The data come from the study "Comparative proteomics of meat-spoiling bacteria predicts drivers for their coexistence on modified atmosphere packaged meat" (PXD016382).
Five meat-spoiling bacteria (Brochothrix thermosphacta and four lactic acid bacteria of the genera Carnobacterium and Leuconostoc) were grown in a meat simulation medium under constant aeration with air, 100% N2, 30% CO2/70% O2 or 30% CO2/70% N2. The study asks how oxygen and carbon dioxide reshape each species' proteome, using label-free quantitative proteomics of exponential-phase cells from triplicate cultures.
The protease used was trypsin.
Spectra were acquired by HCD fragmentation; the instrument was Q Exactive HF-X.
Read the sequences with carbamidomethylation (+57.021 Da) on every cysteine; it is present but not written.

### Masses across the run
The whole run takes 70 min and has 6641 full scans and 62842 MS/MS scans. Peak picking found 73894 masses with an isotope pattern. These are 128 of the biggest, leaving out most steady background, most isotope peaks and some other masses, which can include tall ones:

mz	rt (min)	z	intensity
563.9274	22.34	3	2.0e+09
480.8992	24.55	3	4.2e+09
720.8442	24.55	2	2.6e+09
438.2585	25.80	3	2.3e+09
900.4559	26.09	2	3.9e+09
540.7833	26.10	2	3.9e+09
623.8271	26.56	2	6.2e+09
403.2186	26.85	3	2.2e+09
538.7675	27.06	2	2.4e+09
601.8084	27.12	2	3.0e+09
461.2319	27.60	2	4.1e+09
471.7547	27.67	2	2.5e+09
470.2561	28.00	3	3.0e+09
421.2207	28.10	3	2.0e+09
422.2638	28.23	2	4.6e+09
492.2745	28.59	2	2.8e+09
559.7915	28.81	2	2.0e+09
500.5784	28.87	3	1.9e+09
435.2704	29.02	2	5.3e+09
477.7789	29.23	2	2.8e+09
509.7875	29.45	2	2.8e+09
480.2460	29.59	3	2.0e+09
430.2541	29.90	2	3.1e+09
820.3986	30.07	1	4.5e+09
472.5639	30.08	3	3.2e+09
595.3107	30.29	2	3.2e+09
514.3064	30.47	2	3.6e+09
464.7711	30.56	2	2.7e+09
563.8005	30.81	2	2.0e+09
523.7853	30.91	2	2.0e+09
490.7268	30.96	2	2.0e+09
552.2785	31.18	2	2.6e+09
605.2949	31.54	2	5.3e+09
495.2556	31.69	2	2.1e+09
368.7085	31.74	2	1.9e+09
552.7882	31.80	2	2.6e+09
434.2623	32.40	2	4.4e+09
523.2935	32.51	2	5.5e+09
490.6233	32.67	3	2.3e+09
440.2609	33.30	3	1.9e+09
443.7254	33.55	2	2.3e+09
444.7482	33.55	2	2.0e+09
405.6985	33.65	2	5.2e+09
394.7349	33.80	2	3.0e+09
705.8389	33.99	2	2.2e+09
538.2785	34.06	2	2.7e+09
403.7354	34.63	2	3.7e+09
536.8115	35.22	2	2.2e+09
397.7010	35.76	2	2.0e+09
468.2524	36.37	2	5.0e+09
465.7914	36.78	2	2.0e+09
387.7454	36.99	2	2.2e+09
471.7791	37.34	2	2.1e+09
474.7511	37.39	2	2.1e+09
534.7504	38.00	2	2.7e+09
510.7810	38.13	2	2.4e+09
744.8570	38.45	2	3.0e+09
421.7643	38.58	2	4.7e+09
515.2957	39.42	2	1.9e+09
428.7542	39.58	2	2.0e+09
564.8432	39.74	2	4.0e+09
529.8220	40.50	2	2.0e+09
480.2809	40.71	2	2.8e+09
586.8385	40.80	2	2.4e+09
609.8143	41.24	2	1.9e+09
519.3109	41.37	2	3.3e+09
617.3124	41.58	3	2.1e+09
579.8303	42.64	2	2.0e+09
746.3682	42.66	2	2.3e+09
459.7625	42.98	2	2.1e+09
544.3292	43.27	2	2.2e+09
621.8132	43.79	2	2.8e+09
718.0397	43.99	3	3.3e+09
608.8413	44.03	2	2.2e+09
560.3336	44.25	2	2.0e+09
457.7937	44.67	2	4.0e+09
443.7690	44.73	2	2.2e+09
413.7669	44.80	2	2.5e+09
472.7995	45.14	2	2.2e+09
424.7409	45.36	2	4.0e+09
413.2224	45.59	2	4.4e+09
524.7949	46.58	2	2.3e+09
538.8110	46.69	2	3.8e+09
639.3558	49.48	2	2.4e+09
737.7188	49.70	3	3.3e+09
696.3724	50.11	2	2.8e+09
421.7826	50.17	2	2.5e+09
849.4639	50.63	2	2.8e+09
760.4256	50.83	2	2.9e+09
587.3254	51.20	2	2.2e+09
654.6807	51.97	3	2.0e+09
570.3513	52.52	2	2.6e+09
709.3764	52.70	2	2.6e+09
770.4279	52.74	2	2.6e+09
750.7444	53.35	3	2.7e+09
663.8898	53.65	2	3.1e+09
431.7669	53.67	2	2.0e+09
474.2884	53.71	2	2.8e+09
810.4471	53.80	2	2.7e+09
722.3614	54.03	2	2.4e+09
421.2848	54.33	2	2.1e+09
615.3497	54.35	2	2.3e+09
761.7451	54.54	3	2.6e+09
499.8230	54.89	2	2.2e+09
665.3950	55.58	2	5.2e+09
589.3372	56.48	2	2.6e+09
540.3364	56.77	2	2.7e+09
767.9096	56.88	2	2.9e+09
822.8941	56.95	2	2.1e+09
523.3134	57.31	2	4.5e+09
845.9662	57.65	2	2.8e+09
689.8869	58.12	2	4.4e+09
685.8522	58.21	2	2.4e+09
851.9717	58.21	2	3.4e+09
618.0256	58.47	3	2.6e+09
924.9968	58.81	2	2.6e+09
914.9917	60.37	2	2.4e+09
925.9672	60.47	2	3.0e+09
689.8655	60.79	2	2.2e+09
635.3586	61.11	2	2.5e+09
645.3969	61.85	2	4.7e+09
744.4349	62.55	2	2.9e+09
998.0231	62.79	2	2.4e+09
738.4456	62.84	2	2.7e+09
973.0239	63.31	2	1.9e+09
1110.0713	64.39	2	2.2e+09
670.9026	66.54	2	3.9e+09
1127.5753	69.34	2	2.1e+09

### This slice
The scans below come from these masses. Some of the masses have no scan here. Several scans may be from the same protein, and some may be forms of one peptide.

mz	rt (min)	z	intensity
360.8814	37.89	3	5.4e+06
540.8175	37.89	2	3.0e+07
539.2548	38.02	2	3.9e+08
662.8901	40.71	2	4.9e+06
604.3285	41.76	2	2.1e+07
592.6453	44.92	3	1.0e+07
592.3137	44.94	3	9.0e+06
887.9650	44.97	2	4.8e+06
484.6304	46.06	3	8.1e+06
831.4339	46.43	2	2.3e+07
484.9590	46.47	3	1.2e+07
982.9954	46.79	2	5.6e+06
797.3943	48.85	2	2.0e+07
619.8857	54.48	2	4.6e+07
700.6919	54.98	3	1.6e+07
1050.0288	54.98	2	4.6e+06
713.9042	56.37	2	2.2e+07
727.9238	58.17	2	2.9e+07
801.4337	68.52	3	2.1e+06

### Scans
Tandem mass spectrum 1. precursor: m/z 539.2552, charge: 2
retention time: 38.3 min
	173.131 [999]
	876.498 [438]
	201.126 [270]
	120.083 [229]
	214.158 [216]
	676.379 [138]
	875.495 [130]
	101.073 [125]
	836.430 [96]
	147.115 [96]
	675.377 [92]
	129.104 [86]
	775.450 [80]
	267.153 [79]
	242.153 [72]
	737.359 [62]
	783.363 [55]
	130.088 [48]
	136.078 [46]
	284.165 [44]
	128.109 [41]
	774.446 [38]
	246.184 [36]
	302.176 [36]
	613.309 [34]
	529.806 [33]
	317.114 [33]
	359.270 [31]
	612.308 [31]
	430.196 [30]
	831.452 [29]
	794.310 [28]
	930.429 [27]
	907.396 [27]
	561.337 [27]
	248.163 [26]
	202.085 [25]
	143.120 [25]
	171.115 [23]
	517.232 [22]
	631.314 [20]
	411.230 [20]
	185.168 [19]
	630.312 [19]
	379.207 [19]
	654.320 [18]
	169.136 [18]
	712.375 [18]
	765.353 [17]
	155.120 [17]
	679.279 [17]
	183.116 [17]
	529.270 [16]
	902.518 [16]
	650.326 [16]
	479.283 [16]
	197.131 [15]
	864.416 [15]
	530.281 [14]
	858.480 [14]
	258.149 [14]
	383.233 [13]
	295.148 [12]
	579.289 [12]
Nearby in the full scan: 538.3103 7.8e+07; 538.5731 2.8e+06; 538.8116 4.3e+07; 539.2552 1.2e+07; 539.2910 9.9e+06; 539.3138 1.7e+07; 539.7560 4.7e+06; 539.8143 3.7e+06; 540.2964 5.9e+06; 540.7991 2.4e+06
Candidate: FFEQDYTK (confident, 99%)
Source protein: ABC-F family ATP-binding cassette domain-containing protein (RAK27_09130, A0AAW9JU80)
Peak labels:
  120.083 F immonium
  101.073 Q immonium
  147.115 y1
  129.104 y1-H2O
  267.153 a2
  783.363 y6
  130.088 y1-NH3
  136.078 Y immonium
  930.429 y7
  248.163 y2
  411.230 y3
  654.320 y5
  765.353 y6-H2O
  295.148 b2
Looks chimeric with: TVTVNSDLVK (2+, m/z 538.31): b2 201.126, y2 246.184, b3 302.176, y3 359.270, y6 675.377, y7 774.446, y8 875.495

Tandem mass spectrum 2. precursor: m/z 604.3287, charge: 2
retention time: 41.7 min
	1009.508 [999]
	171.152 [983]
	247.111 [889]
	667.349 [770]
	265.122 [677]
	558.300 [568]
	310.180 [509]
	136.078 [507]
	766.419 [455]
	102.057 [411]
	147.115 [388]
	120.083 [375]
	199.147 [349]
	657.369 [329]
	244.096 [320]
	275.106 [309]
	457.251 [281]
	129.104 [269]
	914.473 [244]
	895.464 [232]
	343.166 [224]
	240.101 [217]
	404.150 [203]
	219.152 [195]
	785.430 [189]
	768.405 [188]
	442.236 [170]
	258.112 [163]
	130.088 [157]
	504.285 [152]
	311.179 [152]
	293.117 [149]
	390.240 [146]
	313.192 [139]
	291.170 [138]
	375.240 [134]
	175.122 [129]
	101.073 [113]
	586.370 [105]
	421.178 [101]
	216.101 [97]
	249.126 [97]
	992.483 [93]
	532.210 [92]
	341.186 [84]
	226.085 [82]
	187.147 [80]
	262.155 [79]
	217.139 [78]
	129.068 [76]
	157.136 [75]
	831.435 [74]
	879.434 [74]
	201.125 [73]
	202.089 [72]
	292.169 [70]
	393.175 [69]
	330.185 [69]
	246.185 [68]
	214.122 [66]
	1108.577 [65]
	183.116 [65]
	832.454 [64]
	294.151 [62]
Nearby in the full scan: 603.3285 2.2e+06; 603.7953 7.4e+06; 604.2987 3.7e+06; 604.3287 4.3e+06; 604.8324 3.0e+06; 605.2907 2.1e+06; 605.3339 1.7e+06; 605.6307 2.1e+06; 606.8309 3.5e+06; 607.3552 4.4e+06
Candidate: VVNEVYELSR (confident, 99%)
Source protein: ABC-F family ATP-binding cassette domain-containing protein (RAK27_09130, A0AAW9JU80)
Peak labels:
  1009.508 y8
  171.152 a2
  667.349 y5
  136.078 Y immonium
  766.419 y6
  102.057 E immonium
  199.147 b2
  895.464 y7
  343.166 int VNE
  442.236 b4
  504.285 y4
  313.192 b3
  375.240 y3
  175.122 y1
  992.483 y8-NH3
  262.155 y2
  1108.577 y9

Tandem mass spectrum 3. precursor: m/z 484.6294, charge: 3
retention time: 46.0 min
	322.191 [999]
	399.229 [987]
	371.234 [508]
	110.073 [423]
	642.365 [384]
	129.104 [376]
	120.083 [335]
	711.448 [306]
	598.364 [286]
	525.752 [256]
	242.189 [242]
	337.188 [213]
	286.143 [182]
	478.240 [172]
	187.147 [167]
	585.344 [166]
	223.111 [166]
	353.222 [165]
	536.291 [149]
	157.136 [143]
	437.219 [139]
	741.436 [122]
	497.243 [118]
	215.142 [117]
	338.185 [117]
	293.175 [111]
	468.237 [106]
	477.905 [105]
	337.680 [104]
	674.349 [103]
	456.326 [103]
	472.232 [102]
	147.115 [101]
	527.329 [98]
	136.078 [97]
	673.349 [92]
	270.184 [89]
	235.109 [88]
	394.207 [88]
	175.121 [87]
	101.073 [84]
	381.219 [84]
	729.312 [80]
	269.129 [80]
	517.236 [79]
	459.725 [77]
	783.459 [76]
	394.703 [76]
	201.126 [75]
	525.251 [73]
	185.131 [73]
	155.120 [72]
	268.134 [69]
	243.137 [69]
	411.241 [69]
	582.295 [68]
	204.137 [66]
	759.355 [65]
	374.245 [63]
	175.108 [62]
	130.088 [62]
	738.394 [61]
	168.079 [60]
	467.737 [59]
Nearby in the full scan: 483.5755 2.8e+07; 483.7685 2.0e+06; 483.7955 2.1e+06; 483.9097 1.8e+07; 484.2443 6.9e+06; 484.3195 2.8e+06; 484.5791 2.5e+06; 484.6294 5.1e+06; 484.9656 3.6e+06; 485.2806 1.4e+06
Candidate: KLDAVALVGPNGIGK (confident, 99%)
Source protein: ABC-F family ATP-binding cassette domain-containing protein (RAK27_09130, A0AAW9JU80)
Peak labels:
  642.365 y7
  129.104 y1-H2O
  711.448 b7
  598.364 b6
  242.189 b2
  585.344 y6
  741.436 y8
  293.175 y6^2+
  147.115 y1
  527.329 b5
  204.137 y2
  374.245 y4
  130.088 y1-NH3

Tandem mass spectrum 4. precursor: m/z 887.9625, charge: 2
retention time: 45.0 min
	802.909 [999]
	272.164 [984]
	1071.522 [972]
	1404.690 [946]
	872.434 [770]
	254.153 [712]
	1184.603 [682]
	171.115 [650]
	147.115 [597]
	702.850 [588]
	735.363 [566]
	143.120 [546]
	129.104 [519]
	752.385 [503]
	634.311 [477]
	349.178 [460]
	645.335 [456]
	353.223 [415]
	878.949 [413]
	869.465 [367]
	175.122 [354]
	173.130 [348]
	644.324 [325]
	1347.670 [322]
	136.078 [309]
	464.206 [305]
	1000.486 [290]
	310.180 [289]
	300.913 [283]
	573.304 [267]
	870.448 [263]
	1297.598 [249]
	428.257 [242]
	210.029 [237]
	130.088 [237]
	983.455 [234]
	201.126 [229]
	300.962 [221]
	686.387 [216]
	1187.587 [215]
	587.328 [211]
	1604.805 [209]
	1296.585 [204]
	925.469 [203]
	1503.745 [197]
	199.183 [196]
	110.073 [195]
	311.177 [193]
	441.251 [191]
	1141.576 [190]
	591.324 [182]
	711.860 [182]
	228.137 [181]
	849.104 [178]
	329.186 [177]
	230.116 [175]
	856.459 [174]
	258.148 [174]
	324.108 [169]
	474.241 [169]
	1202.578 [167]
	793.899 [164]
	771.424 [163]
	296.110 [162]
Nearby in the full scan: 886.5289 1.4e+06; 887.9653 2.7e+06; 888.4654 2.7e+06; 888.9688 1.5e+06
Candidate: AVTVGYLAQHTGLDSDK (confident, 99%)
Source protein: ABC-F family ATP-binding cassette domain-containing protein (RAK27_09130, A0AAW9JU80)
Peak labels:
  802.909 y15^2+
  272.164 b3
  1071.522 y10
  1404.690 y13
  872.434 y8
  254.153 b3-H2O
  1184.603 y11
  171.115 b2
  147.115 y1
  702.850 y13^2+
  735.363 y7
  143.120 a2
  129.104 y1-H2O
  752.385 y14^2+
  634.311 y6
  349.178 y3
  353.223 b4-H2O
  878.949 parent-H2O^2+
  173.130 int VT-CO
  1347.670 y12
  136.078 Y immonium
  464.206 y4
  1000.486 y9
  573.304 b6-H2O
  428.257 b5
  130.088 y1-NH3
  983.455 y9-NH3
  201.126 int VT
  686.387 b7-H2O
  1604.805 y15
  1503.745 y14
  110.073 H immonium
  591.324 b6
  258.148 int TVG
  793.899 y15-H2O^2+

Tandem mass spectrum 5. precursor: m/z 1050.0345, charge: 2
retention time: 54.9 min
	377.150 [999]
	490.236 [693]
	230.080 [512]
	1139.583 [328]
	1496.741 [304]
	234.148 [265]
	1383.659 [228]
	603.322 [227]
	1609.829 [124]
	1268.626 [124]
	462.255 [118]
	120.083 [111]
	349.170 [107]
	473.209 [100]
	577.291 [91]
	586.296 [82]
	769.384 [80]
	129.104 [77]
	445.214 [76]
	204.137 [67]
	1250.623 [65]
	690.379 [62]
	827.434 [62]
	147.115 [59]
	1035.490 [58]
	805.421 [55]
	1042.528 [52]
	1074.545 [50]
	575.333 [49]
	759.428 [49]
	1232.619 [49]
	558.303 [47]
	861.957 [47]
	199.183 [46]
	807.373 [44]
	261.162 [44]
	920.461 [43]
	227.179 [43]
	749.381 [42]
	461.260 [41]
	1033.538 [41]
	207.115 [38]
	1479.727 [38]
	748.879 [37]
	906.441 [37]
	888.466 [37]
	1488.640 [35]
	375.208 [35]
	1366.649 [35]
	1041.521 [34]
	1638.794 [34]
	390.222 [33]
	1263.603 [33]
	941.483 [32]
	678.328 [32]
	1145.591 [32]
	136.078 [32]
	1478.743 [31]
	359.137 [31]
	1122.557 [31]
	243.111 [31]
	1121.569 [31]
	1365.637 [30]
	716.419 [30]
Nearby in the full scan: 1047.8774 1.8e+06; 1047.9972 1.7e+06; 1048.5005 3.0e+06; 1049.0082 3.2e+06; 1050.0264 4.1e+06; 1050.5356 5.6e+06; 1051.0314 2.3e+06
Candidate: DNFLILDEPTNHLDIDSK (confident, 99%)
Source protein: ABC-F family ATP-binding cassette domain-containing protein (RAK27_09130, A0AAW9JU80)
Peak labels:
  377.150 b3
  490.236 b4
  230.080 b2
  1139.583 y10
  1496.741 y13
  234.148 y2
  1383.659 y12
  603.322 b5
  1609.829 y14
  1268.626 y11
  120.083 F immonium
  473.209 b4-NH3
  577.291 y5
  586.296 b5-NH3
  129.104 y1-H2O
  1250.623 y11-H2O
  690.379 y6
  827.434 y7
  147.115 y1
  805.421 y14^2+
  1042.528 y9
  861.957 y15^2+
  199.183 int LI-CO
  261.162 int FL
  227.179 int LI
  749.381 y13^2+ 13C
  1479.727 y13-NH3
  748.879 y13^2+
  375.208 int NFL
  1366.649 y12-H2O 13C
  1041.521 parent-NH3^2+
  941.483 y8
  678.328 int PTNHLD
  1478.743 y13-H2O
  359.137 b3-H2O
  1122.557 y10-NH3
  1121.569 y10-H2O
  1365.637 y12-H2O

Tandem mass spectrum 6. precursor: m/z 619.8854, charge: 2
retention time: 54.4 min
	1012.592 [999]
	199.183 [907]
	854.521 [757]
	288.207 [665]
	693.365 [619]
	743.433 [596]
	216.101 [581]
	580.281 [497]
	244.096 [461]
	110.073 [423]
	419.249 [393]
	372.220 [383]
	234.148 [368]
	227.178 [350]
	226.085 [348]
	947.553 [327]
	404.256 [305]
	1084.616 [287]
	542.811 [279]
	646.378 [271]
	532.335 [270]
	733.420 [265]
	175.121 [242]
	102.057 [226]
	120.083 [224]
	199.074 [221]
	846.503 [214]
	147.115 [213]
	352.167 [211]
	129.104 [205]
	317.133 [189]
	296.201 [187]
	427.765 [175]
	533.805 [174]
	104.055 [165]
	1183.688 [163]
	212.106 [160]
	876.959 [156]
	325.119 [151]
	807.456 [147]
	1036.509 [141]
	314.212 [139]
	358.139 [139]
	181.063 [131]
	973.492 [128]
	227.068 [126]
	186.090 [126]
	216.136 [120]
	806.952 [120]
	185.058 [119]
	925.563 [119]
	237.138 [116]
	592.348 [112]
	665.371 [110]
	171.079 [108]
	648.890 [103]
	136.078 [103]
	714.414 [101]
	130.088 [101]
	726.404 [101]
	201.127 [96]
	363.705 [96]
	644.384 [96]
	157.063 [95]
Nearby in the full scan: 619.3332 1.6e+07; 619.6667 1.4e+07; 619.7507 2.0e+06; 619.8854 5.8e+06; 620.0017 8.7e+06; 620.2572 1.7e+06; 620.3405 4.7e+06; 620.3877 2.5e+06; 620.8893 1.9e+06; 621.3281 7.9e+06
Candidate: IISAPIQLDIR (confident, 99%)
Source protein: ABC-F family ATP-binding cassette domain-containing protein (RAK27_09130, A0AAW9JU80)
Peak labels:
  1012.592 y9
  199.183 a2
  854.521 y7
  288.207 y2
  419.249 y7-NH3^2+
  227.178 b2
  175.121 y1
  296.201 b3-H2O
  427.765 y7^2+
  314.212 b3
  925.563 y8
  644.384 y5
Looks chimeric with: NENAMIVHTLITDGLSK (3+, m/z 619.33): y1 147.115, y2 234.148, b2 244.096, b3 358.139, y4 404.256, y7 733.420, y8 846.503, y9 947.553, y10 1084.616, y11 1183.688

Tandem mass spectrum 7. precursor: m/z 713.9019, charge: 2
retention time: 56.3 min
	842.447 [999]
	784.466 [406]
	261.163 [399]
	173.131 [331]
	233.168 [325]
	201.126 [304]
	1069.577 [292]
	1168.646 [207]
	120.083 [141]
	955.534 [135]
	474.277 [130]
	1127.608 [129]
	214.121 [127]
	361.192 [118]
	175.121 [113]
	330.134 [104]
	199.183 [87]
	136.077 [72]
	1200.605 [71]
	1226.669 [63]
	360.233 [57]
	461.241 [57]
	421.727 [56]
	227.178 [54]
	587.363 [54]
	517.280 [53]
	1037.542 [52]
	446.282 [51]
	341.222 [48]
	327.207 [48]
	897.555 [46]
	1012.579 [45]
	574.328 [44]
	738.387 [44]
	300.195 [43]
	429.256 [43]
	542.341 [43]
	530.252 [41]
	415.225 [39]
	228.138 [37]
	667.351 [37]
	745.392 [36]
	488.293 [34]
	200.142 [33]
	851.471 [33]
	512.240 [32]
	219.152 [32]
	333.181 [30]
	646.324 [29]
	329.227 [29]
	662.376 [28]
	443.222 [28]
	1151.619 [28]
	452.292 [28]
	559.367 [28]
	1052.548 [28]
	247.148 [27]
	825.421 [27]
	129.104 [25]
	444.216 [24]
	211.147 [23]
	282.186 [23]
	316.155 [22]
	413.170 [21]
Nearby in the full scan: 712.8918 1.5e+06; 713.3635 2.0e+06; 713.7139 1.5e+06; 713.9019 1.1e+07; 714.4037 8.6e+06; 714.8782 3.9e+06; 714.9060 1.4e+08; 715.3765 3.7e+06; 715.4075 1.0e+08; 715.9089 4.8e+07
Candidate: SLVDDIPLIQGEK (confident, 99%)
Source protein: ABC-F family ATP-binding cassette domain-containing protein (RAK27_09130, A0AAW9JU80)
Peak labels:
  784.466 y7
  173.131 a2
  201.126 b2
  1127.608 y10
  330.134 int VDD
  1226.669 y11
  461.241 y4
  897.555 y8
  1012.579 y9
  574.328 y5
  300.195 b3
  530.252 b5
  415.225 b4
  512.240 b5-H2O
  333.181 y3
  443.222 int LVDD
  452.292 int PLIQ
  129.104 y1-H2O
  444.216 y4-NH3
  282.186 b3-H2O
  316.155 y3-NH3
Looks chimeric with: LLYGELASLYER (2+, m/z 713.89): y1 175.121, b2 227.178, y5 667.351, y6 738.387, y7 851.471, y9 1037.542, y10 1200.605

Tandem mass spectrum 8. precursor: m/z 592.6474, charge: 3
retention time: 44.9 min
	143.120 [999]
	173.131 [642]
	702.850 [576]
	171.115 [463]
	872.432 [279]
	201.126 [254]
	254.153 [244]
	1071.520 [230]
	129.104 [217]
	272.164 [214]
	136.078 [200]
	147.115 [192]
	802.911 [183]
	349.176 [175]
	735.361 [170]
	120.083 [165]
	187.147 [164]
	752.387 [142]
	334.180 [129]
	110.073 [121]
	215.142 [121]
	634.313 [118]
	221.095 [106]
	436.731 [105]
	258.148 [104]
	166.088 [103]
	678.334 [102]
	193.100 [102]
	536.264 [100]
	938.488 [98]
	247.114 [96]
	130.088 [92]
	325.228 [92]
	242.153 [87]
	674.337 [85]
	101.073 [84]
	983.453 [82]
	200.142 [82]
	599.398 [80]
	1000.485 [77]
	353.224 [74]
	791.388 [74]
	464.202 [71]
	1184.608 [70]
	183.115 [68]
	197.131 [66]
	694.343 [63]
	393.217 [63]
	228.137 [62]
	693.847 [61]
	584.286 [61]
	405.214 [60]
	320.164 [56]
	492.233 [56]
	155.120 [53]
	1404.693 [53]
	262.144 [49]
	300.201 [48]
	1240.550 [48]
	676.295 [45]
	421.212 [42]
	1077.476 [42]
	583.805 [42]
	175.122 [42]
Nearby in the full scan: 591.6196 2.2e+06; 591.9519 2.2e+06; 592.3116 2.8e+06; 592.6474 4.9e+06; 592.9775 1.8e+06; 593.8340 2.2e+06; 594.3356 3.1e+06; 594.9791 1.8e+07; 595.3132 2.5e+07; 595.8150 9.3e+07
Candidate: AVTVGYLAQHTGLDSDK selected as M+1 (confident, 99%)
Source protein: ABC-F family ATP-binding cassette domain-containing protein (RAK27_09130, A0AAW9JU80)
Peak labels:
  143.120 a2
  173.131 int VT-CO
  702.850 y13^2+
  171.115 b2
  201.126 int VT
  254.153 b3-H2O
  1071.520 y10
  129.104 y1-H2O
  272.164 b3
  136.078 Y immonium
  147.115 y1
  802.911 y15^2+
  349.176 y3
  735.361 y7
  752.387 y14^2+
  334.180 int GYL
  110.073 H immonium
  634.313 y6
  221.095 int GY
  258.148 int TVG
  166.088 y3-H2O^2+
  193.100 int GY-CO
  536.264 y10^2+
  130.088 y1-NH3
  674.337 y12^2+
  101.073 Q immonium
  983.453 y9-NH3
  1000.485 y9
  353.224 b4-H2O
  464.202 y4
  1184.608 y11
  183.115 int VT-H2O
  694.343 y13-NH3^2+
  693.847 y13-H2O^2+
  320.164 int VGY
  492.233 y9-NH3^2+
  1404.693 y13
  262.144 y2
  421.212 int TVGY
  583.805 y11-H2O^2+

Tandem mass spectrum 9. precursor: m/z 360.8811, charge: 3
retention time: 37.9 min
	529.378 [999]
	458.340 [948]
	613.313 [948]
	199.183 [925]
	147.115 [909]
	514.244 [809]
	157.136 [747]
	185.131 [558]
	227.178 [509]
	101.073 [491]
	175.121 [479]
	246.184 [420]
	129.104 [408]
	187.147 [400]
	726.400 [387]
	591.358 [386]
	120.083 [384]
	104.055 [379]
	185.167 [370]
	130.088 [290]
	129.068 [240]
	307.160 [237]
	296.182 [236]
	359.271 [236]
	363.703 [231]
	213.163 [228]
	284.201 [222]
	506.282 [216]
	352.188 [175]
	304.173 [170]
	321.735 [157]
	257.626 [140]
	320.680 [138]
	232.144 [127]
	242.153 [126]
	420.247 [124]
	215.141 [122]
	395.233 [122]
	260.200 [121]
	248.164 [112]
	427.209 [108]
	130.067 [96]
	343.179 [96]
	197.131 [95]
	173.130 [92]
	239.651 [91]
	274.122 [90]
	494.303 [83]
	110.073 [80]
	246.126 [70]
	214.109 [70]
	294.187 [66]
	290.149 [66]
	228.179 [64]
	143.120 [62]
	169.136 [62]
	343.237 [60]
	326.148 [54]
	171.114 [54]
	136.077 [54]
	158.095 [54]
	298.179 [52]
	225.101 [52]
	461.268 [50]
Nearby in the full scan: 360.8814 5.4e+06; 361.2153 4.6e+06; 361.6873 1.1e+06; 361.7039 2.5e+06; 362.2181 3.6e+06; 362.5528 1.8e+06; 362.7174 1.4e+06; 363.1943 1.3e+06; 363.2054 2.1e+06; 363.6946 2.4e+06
Candidate: GALLIVSHDR (confident, 99%)
Source protein: ABC-F family ATP-binding cassette domain-containing protein (RAK27_09130, A0AAW9JU80)
Peak labels:
  613.313 y5
  514.244 y4
  101.073 a2
  175.121 y1
  726.400 y6
  129.068 b2
  307.160 y5^2+
  363.703 y6^2+
  257.626 y4^2+
  242.153 b3
  420.247 y7^2+
  427.209 y3
  110.073 H immonium
  214.109 y3^2+
  290.149 y2
  158.095 y1-NH3

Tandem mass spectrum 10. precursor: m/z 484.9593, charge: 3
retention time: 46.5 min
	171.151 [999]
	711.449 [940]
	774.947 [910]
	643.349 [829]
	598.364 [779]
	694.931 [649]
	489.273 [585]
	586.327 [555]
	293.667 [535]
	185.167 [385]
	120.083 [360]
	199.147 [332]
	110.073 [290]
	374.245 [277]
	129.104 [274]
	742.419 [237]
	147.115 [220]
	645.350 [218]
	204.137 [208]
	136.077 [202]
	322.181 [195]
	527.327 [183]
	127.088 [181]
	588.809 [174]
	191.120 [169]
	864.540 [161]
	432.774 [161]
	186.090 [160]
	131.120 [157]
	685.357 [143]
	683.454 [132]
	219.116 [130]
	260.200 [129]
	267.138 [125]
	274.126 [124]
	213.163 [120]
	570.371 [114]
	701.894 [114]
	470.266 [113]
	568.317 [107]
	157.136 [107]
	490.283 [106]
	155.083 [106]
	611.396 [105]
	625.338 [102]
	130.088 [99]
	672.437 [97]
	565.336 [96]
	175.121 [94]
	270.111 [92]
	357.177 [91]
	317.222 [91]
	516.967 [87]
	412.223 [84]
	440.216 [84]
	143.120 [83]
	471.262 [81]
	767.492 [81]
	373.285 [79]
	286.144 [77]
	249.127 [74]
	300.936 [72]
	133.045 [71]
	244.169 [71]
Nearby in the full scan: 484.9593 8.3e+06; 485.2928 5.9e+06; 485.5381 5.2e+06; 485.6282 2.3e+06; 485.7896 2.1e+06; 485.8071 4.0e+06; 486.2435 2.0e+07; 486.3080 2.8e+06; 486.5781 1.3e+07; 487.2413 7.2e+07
Against scan 3, the neutral mass is about 0.99 Da heavier. Recurring here: scan 3's b5, b6, b7, y1, y2 and y4. Moved by the same mass, divided by the ion's charge: that scan's y6 to 586.327, y6^2+ to 293.667, y7 to 643.349, y8 to 742.419.
Candidate: KLDAVALVGPN[Deamidated]GIGK (confident, 99%)
Source protein: ABC-F family ATP-binding cassette domain-containing protein (RAK27_09130, A0AAW9JU80)
Peak labels:
  711.449 b7
  643.349 y7
  598.364 b6
  489.273 y5
  586.327 y6
  293.667 y6^2+
  374.245 y4
  129.104 y1-H2O
  742.419 y8
  147.115 y1
  204.137 y2
  322.181 y7^2+
  527.327 b5
  683.454 a7
  570.371 a6
  130.088 y1-NH3
  270.111 int GPN[Deamidated]
  317.222 y3
  286.144 int DAV

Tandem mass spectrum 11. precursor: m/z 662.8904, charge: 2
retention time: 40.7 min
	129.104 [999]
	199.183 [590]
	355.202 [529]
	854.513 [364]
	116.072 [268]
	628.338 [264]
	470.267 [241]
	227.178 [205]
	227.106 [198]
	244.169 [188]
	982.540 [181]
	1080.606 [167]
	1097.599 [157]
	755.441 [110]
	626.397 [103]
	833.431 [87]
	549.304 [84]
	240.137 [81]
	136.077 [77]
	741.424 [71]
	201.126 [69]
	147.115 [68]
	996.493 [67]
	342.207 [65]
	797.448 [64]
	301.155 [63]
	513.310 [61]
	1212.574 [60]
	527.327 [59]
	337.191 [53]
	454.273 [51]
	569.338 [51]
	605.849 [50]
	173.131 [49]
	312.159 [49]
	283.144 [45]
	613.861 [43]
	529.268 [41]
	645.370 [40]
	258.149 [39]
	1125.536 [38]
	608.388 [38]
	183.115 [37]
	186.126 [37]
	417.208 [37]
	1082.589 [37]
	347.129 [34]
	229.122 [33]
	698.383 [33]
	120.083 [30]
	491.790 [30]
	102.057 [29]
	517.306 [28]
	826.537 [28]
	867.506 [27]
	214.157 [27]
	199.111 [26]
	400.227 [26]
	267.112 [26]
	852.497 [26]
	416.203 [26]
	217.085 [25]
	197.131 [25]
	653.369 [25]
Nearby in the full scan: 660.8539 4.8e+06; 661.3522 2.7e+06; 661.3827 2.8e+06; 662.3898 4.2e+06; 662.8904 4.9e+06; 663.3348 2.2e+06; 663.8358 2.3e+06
Candidate: unknown

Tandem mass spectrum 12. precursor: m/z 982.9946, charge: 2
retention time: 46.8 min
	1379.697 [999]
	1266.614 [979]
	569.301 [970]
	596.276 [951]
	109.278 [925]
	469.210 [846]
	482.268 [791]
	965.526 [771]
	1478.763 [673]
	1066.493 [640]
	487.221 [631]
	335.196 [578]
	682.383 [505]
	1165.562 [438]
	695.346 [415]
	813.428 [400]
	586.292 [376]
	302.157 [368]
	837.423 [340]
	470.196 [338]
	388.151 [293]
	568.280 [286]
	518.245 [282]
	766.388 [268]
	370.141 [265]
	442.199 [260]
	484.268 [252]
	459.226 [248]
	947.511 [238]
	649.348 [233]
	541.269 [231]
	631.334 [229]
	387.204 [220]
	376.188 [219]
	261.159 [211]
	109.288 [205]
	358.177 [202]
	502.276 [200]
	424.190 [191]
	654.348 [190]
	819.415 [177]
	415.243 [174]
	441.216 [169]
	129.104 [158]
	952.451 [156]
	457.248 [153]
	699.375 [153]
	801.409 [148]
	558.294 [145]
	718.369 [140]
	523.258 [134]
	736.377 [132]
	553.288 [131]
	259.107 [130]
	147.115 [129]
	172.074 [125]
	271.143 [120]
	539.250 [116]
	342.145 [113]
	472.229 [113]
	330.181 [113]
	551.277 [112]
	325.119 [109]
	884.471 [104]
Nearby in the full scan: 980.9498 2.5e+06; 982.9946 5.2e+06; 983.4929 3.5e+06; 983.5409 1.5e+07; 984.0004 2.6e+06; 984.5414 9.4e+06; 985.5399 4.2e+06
Candidate: ESGNVVLTVNDAAVGYDNK (confident, 99%)
Source protein: ABC-F family ATP-binding cassette domain-containing protein (RAK27_09130, A0AAW9JU80)
Peak labels:
  1379.697 y13
  1266.614 y12
  596.276 y5
  469.210 b5-H2O
  1478.763 y14
  1066.493 y10
  487.221 b5
  1165.562 y11
  695.346 y6
  586.292 b6
  837.423 y8
  470.196 b5-NH3
  388.151 b4
  568.280 b6-H2O
  766.388 y7
  370.141 b4-H2O
  459.226 a5
  376.188 y3
  261.159 y2
  358.177 y3-H2O
  819.415 y8-H2O
  129.104 y1-H2O
  952.451 y9
  699.375 b7
  558.294 a6
  259.107 int SGN
  147.115 y1
  172.074 int GN
  271.143 int GNV
  539.250 y4

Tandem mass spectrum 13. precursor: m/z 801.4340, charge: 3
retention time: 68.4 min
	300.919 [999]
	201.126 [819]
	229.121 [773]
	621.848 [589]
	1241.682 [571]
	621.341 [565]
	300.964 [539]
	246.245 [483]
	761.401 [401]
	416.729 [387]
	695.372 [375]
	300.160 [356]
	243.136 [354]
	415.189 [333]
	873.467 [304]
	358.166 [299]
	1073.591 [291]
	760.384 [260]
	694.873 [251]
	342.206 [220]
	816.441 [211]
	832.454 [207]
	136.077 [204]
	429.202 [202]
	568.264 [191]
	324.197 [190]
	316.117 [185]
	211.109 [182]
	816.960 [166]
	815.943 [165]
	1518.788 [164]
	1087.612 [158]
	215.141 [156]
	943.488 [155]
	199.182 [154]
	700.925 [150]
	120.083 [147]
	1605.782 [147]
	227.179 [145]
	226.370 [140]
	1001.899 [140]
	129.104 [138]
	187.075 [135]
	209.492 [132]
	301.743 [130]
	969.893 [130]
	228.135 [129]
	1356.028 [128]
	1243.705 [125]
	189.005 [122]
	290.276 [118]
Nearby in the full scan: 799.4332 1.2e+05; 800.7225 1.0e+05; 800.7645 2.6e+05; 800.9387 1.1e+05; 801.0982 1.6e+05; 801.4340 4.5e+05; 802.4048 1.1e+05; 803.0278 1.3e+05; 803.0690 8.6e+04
Candidate: EVLEDALIEFPGTLLFVSHDR selected as M+2 (probable, 90%)
Source protein: ABC-F family ATP-binding cassette domain-containing protein (RAK27_09130, A0AAW9JU80)
Peak labels:
  201.126 a2
  229.121 b2
  621.848 y11^2+ 13C
  1241.682 y11
  621.341 y11^2+
  695.372 y12^2+ 13C
  300.160 int DAL
  873.467 y7
  358.166 int LED
  760.384 y6
  694.873 y12^2+
  342.206 b3
  816.441 y14^2+ 13C
  429.202 int LEDA
  568.264 b5-H2O
  324.197 b3-H2O
  316.117 int EDA
  211.109 b2-H2O
  815.943 y14^2+
  1087.612 y9
  120.083 F immonium

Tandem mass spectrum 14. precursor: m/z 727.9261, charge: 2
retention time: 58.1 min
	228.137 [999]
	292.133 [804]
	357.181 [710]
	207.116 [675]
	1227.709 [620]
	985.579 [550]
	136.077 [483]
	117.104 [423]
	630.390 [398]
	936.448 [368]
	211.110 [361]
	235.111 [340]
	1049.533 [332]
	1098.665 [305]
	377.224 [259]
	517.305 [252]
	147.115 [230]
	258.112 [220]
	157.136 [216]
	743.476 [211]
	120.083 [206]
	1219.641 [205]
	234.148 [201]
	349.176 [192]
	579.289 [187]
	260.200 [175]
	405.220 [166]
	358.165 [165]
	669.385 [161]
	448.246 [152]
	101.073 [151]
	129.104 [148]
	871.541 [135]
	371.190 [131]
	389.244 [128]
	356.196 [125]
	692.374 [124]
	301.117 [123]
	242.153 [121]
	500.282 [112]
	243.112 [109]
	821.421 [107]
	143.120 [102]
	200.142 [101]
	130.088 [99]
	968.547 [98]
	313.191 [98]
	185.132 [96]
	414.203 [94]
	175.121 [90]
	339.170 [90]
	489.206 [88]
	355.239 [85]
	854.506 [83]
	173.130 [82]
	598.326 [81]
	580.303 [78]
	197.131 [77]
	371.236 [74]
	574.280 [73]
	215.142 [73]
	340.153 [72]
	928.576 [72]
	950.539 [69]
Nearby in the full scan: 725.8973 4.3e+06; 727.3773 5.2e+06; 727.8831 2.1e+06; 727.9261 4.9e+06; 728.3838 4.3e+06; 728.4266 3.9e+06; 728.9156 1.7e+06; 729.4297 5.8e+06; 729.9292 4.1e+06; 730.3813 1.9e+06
Candidate: VQEINQILQELK (confident, 99%)
Source protein: ABC-F family ATP-binding cassette domain-containing protein (RAK27_09130, A0AAW9JU80)
Peak labels:
  228.137 b2
  357.181 b3
  1227.709 y10
  985.579 y8
  630.390 y5
  211.110 b2-NH3
  1098.665 y9
  517.305 y4
  147.115 y1
  258.112 int QE
  743.476 y6
  260.200 y2
  669.385 y11-H2O^2+
  101.073 Q immonium
  129.104 y1-H2O
  871.541 y7
  389.244 y3
  356.196 int INQ
  242.153 int QI
  500.282 y4-NH3
  243.112 int NQ
  200.142 a2
  130.088 y1-NH3
  968.547 y8-NH3
  339.170 b3-H2O
  355.239 int QIL
  854.506 y7-NH3
  371.236 y3-H2O
  340.153 b3-NH3

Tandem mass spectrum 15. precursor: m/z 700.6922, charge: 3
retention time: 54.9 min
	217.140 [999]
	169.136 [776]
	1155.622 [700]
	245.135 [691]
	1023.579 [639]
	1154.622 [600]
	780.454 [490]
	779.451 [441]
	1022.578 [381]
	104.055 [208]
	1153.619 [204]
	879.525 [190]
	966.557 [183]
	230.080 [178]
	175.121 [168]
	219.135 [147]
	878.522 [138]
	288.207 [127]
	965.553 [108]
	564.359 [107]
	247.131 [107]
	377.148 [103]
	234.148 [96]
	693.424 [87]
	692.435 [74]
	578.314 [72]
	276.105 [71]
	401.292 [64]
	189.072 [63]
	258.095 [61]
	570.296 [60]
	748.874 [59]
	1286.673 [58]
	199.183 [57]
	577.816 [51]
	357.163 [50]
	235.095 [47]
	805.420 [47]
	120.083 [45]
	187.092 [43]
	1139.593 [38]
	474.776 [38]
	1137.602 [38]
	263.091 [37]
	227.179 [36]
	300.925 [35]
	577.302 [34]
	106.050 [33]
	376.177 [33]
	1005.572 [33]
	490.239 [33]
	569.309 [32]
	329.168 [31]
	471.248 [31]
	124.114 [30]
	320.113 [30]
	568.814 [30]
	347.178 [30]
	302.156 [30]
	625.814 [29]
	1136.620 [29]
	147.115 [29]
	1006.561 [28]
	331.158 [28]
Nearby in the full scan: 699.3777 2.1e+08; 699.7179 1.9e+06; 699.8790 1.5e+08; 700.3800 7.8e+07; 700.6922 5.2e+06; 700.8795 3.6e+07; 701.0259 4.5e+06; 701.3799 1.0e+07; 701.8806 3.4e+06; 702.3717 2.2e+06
Candidate: DNFLILDEPTNHLDIDSK selected as M+1 (likely, 75%)
Source protein: ABC-F family ATP-binding cassette domain-containing protein (RAK27_09130, A0AAW9JU80), if the peptide is right
Peak labels:
  230.080 b2
  377.148 b3
  234.148 y2
  570.296 y10^2+
  748.874 y13^2+
  805.420 y14^2+
  120.083 F immonium
  1139.593 y10
  490.239 b4
  471.248 y8^2+
  625.814 y11-H2O^2+
  147.115 y1

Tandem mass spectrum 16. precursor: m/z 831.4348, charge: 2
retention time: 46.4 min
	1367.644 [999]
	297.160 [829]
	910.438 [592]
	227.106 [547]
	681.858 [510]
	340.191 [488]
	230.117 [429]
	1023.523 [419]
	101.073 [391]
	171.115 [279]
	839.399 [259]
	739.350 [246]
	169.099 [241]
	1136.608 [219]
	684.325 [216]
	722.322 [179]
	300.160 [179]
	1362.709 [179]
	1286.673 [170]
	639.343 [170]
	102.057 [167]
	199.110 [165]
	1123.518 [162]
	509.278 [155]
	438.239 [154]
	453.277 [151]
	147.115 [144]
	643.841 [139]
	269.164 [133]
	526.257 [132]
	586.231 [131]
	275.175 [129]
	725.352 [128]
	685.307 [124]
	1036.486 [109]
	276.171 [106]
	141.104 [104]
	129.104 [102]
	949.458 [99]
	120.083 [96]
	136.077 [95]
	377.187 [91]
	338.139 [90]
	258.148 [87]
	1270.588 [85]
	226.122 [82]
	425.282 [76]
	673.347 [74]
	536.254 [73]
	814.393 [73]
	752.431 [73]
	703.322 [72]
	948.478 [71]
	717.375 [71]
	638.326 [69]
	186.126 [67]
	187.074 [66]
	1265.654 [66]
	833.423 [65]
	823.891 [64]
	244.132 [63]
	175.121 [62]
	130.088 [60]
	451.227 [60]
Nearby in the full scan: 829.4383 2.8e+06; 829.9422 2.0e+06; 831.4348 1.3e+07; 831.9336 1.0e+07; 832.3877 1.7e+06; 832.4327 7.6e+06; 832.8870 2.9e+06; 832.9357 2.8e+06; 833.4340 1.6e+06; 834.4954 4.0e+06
Candidate: LGEPELLANSEAYQK (confident, 99%)
Source protein: ABC-F family ATP-binding cassette domain-containing protein (RAK27_09130, A0AAW9JU80)
Peak labels:
  910.438 y8
  681.858 y12^2+
  340.191 int PEL
  1023.523 y9
  101.073 Q immonium
  171.115 b2
  839.399 y7
  1136.608 y10
  300.160 b3
  1362.709 y12
  639.343 b6
  102.057 E immonium
  509.278 y4
  438.239 y3
  453.277 int PELL
  147.115 y1
  526.257 b5
  275.175 y2
  725.352 y6
  129.104 y1-H2O
  136.077 Y immonium
  258.148 y2-NH3
  673.347 y12-NH3^2+
  752.431 b7
  638.326 y5
  1265.654 y11
  130.088 y1-NH3

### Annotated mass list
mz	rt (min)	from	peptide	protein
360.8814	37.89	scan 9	GALLIVSHDR	ABC-F family ATP-binding cassette domain-containing protein (A0AAW9JU80)
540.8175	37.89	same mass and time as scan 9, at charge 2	GALLIVSHDR	ABC-F family ATP-binding cassette domain-containing protein (A0AAW9JU80)
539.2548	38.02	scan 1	FFEQDYTK	ABC-F family ATP-binding cassette domain-containing protein (A0AAW9JU80)
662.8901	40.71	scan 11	unknown	-
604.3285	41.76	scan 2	VVNEVYELSR	ABC-F family ATP-binding cassette domain-containing protein (A0AAW9JU80)
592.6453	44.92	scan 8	AVTVGYLAQHTGLDSDK selected as M+1	ABC-F family ATP-binding cassette domain-containing protein (A0AAW9JU80)
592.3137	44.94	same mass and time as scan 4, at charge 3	AVTVGYLAQHTGLDSDK	ABC-F family ATP-binding cassette domain-containing protein (A0AAW9JU80)
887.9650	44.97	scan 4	AVTVGYLAQHTGLDSDK	ABC-F family ATP-binding cassette domain-containing protein (A0AAW9JU80)
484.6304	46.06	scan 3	KLDAVALVGPNGIGK	ABC-F family ATP-binding cassette domain-containing protein (A0AAW9JU80)
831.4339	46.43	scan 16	LGEPELLANSEAYQK	ABC-F family ATP-binding cassette domain-containing protein (A0AAW9JU80)
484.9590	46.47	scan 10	KLDAVALVGPN[Deamidated]GIGK	ABC-F family ATP-binding cassette domain-containing protein (A0AAW9JU80)
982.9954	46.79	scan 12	ESGNVVLTVNDAAVGYDNK	ABC-F family ATP-binding cassette domain-containing protein (A0AAW9JU80)
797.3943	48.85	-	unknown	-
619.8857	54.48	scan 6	IISAPIQLDIR	ABC-F family ATP-binding cassette domain-containing protein (A0AAW9JU80)
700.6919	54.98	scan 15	DNFLILDEPTNHLDIDSK selected as M+1 (uncertain)	ABC-F family ATP-binding cassette domain-containing protein (A0AAW9JU80), if the peptide is right
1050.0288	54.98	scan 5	DNFLILDEPTNHLDIDSK	ABC-F family ATP-binding cassette domain-containing protein (A0AAW9JU80)
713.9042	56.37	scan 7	SLVDDIPLIQGEK	ABC-F family ATP-binding cassette domain-containing protein (A0AAW9JU80)
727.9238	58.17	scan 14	VQEINQILQELK	ABC-F family ATP-binding cassette domain-containing protein (A0AAW9JU80)
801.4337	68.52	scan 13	EVLEDALIEFPGTLLFVSHDR selected as M+2	ABC-F family ATP-binding cassette domain-containing protein (A0AAW9JU80)

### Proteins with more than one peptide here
- Scans 1, 2, 3, 4, 5, 6, 7, 8, 9, 10, 12, 13, 14 and 16: 12 peptides of ABC-F family ATP-binding cassette domain-containing protein (RAK27_09130, A0AAW9JU80). These scans cover residues 65-81, 108-122, 155-162, 214-223, 229-238, 325-369, 375-387, 466-504 and 620-631 of its 654 residues. Scan 15 may belong here too.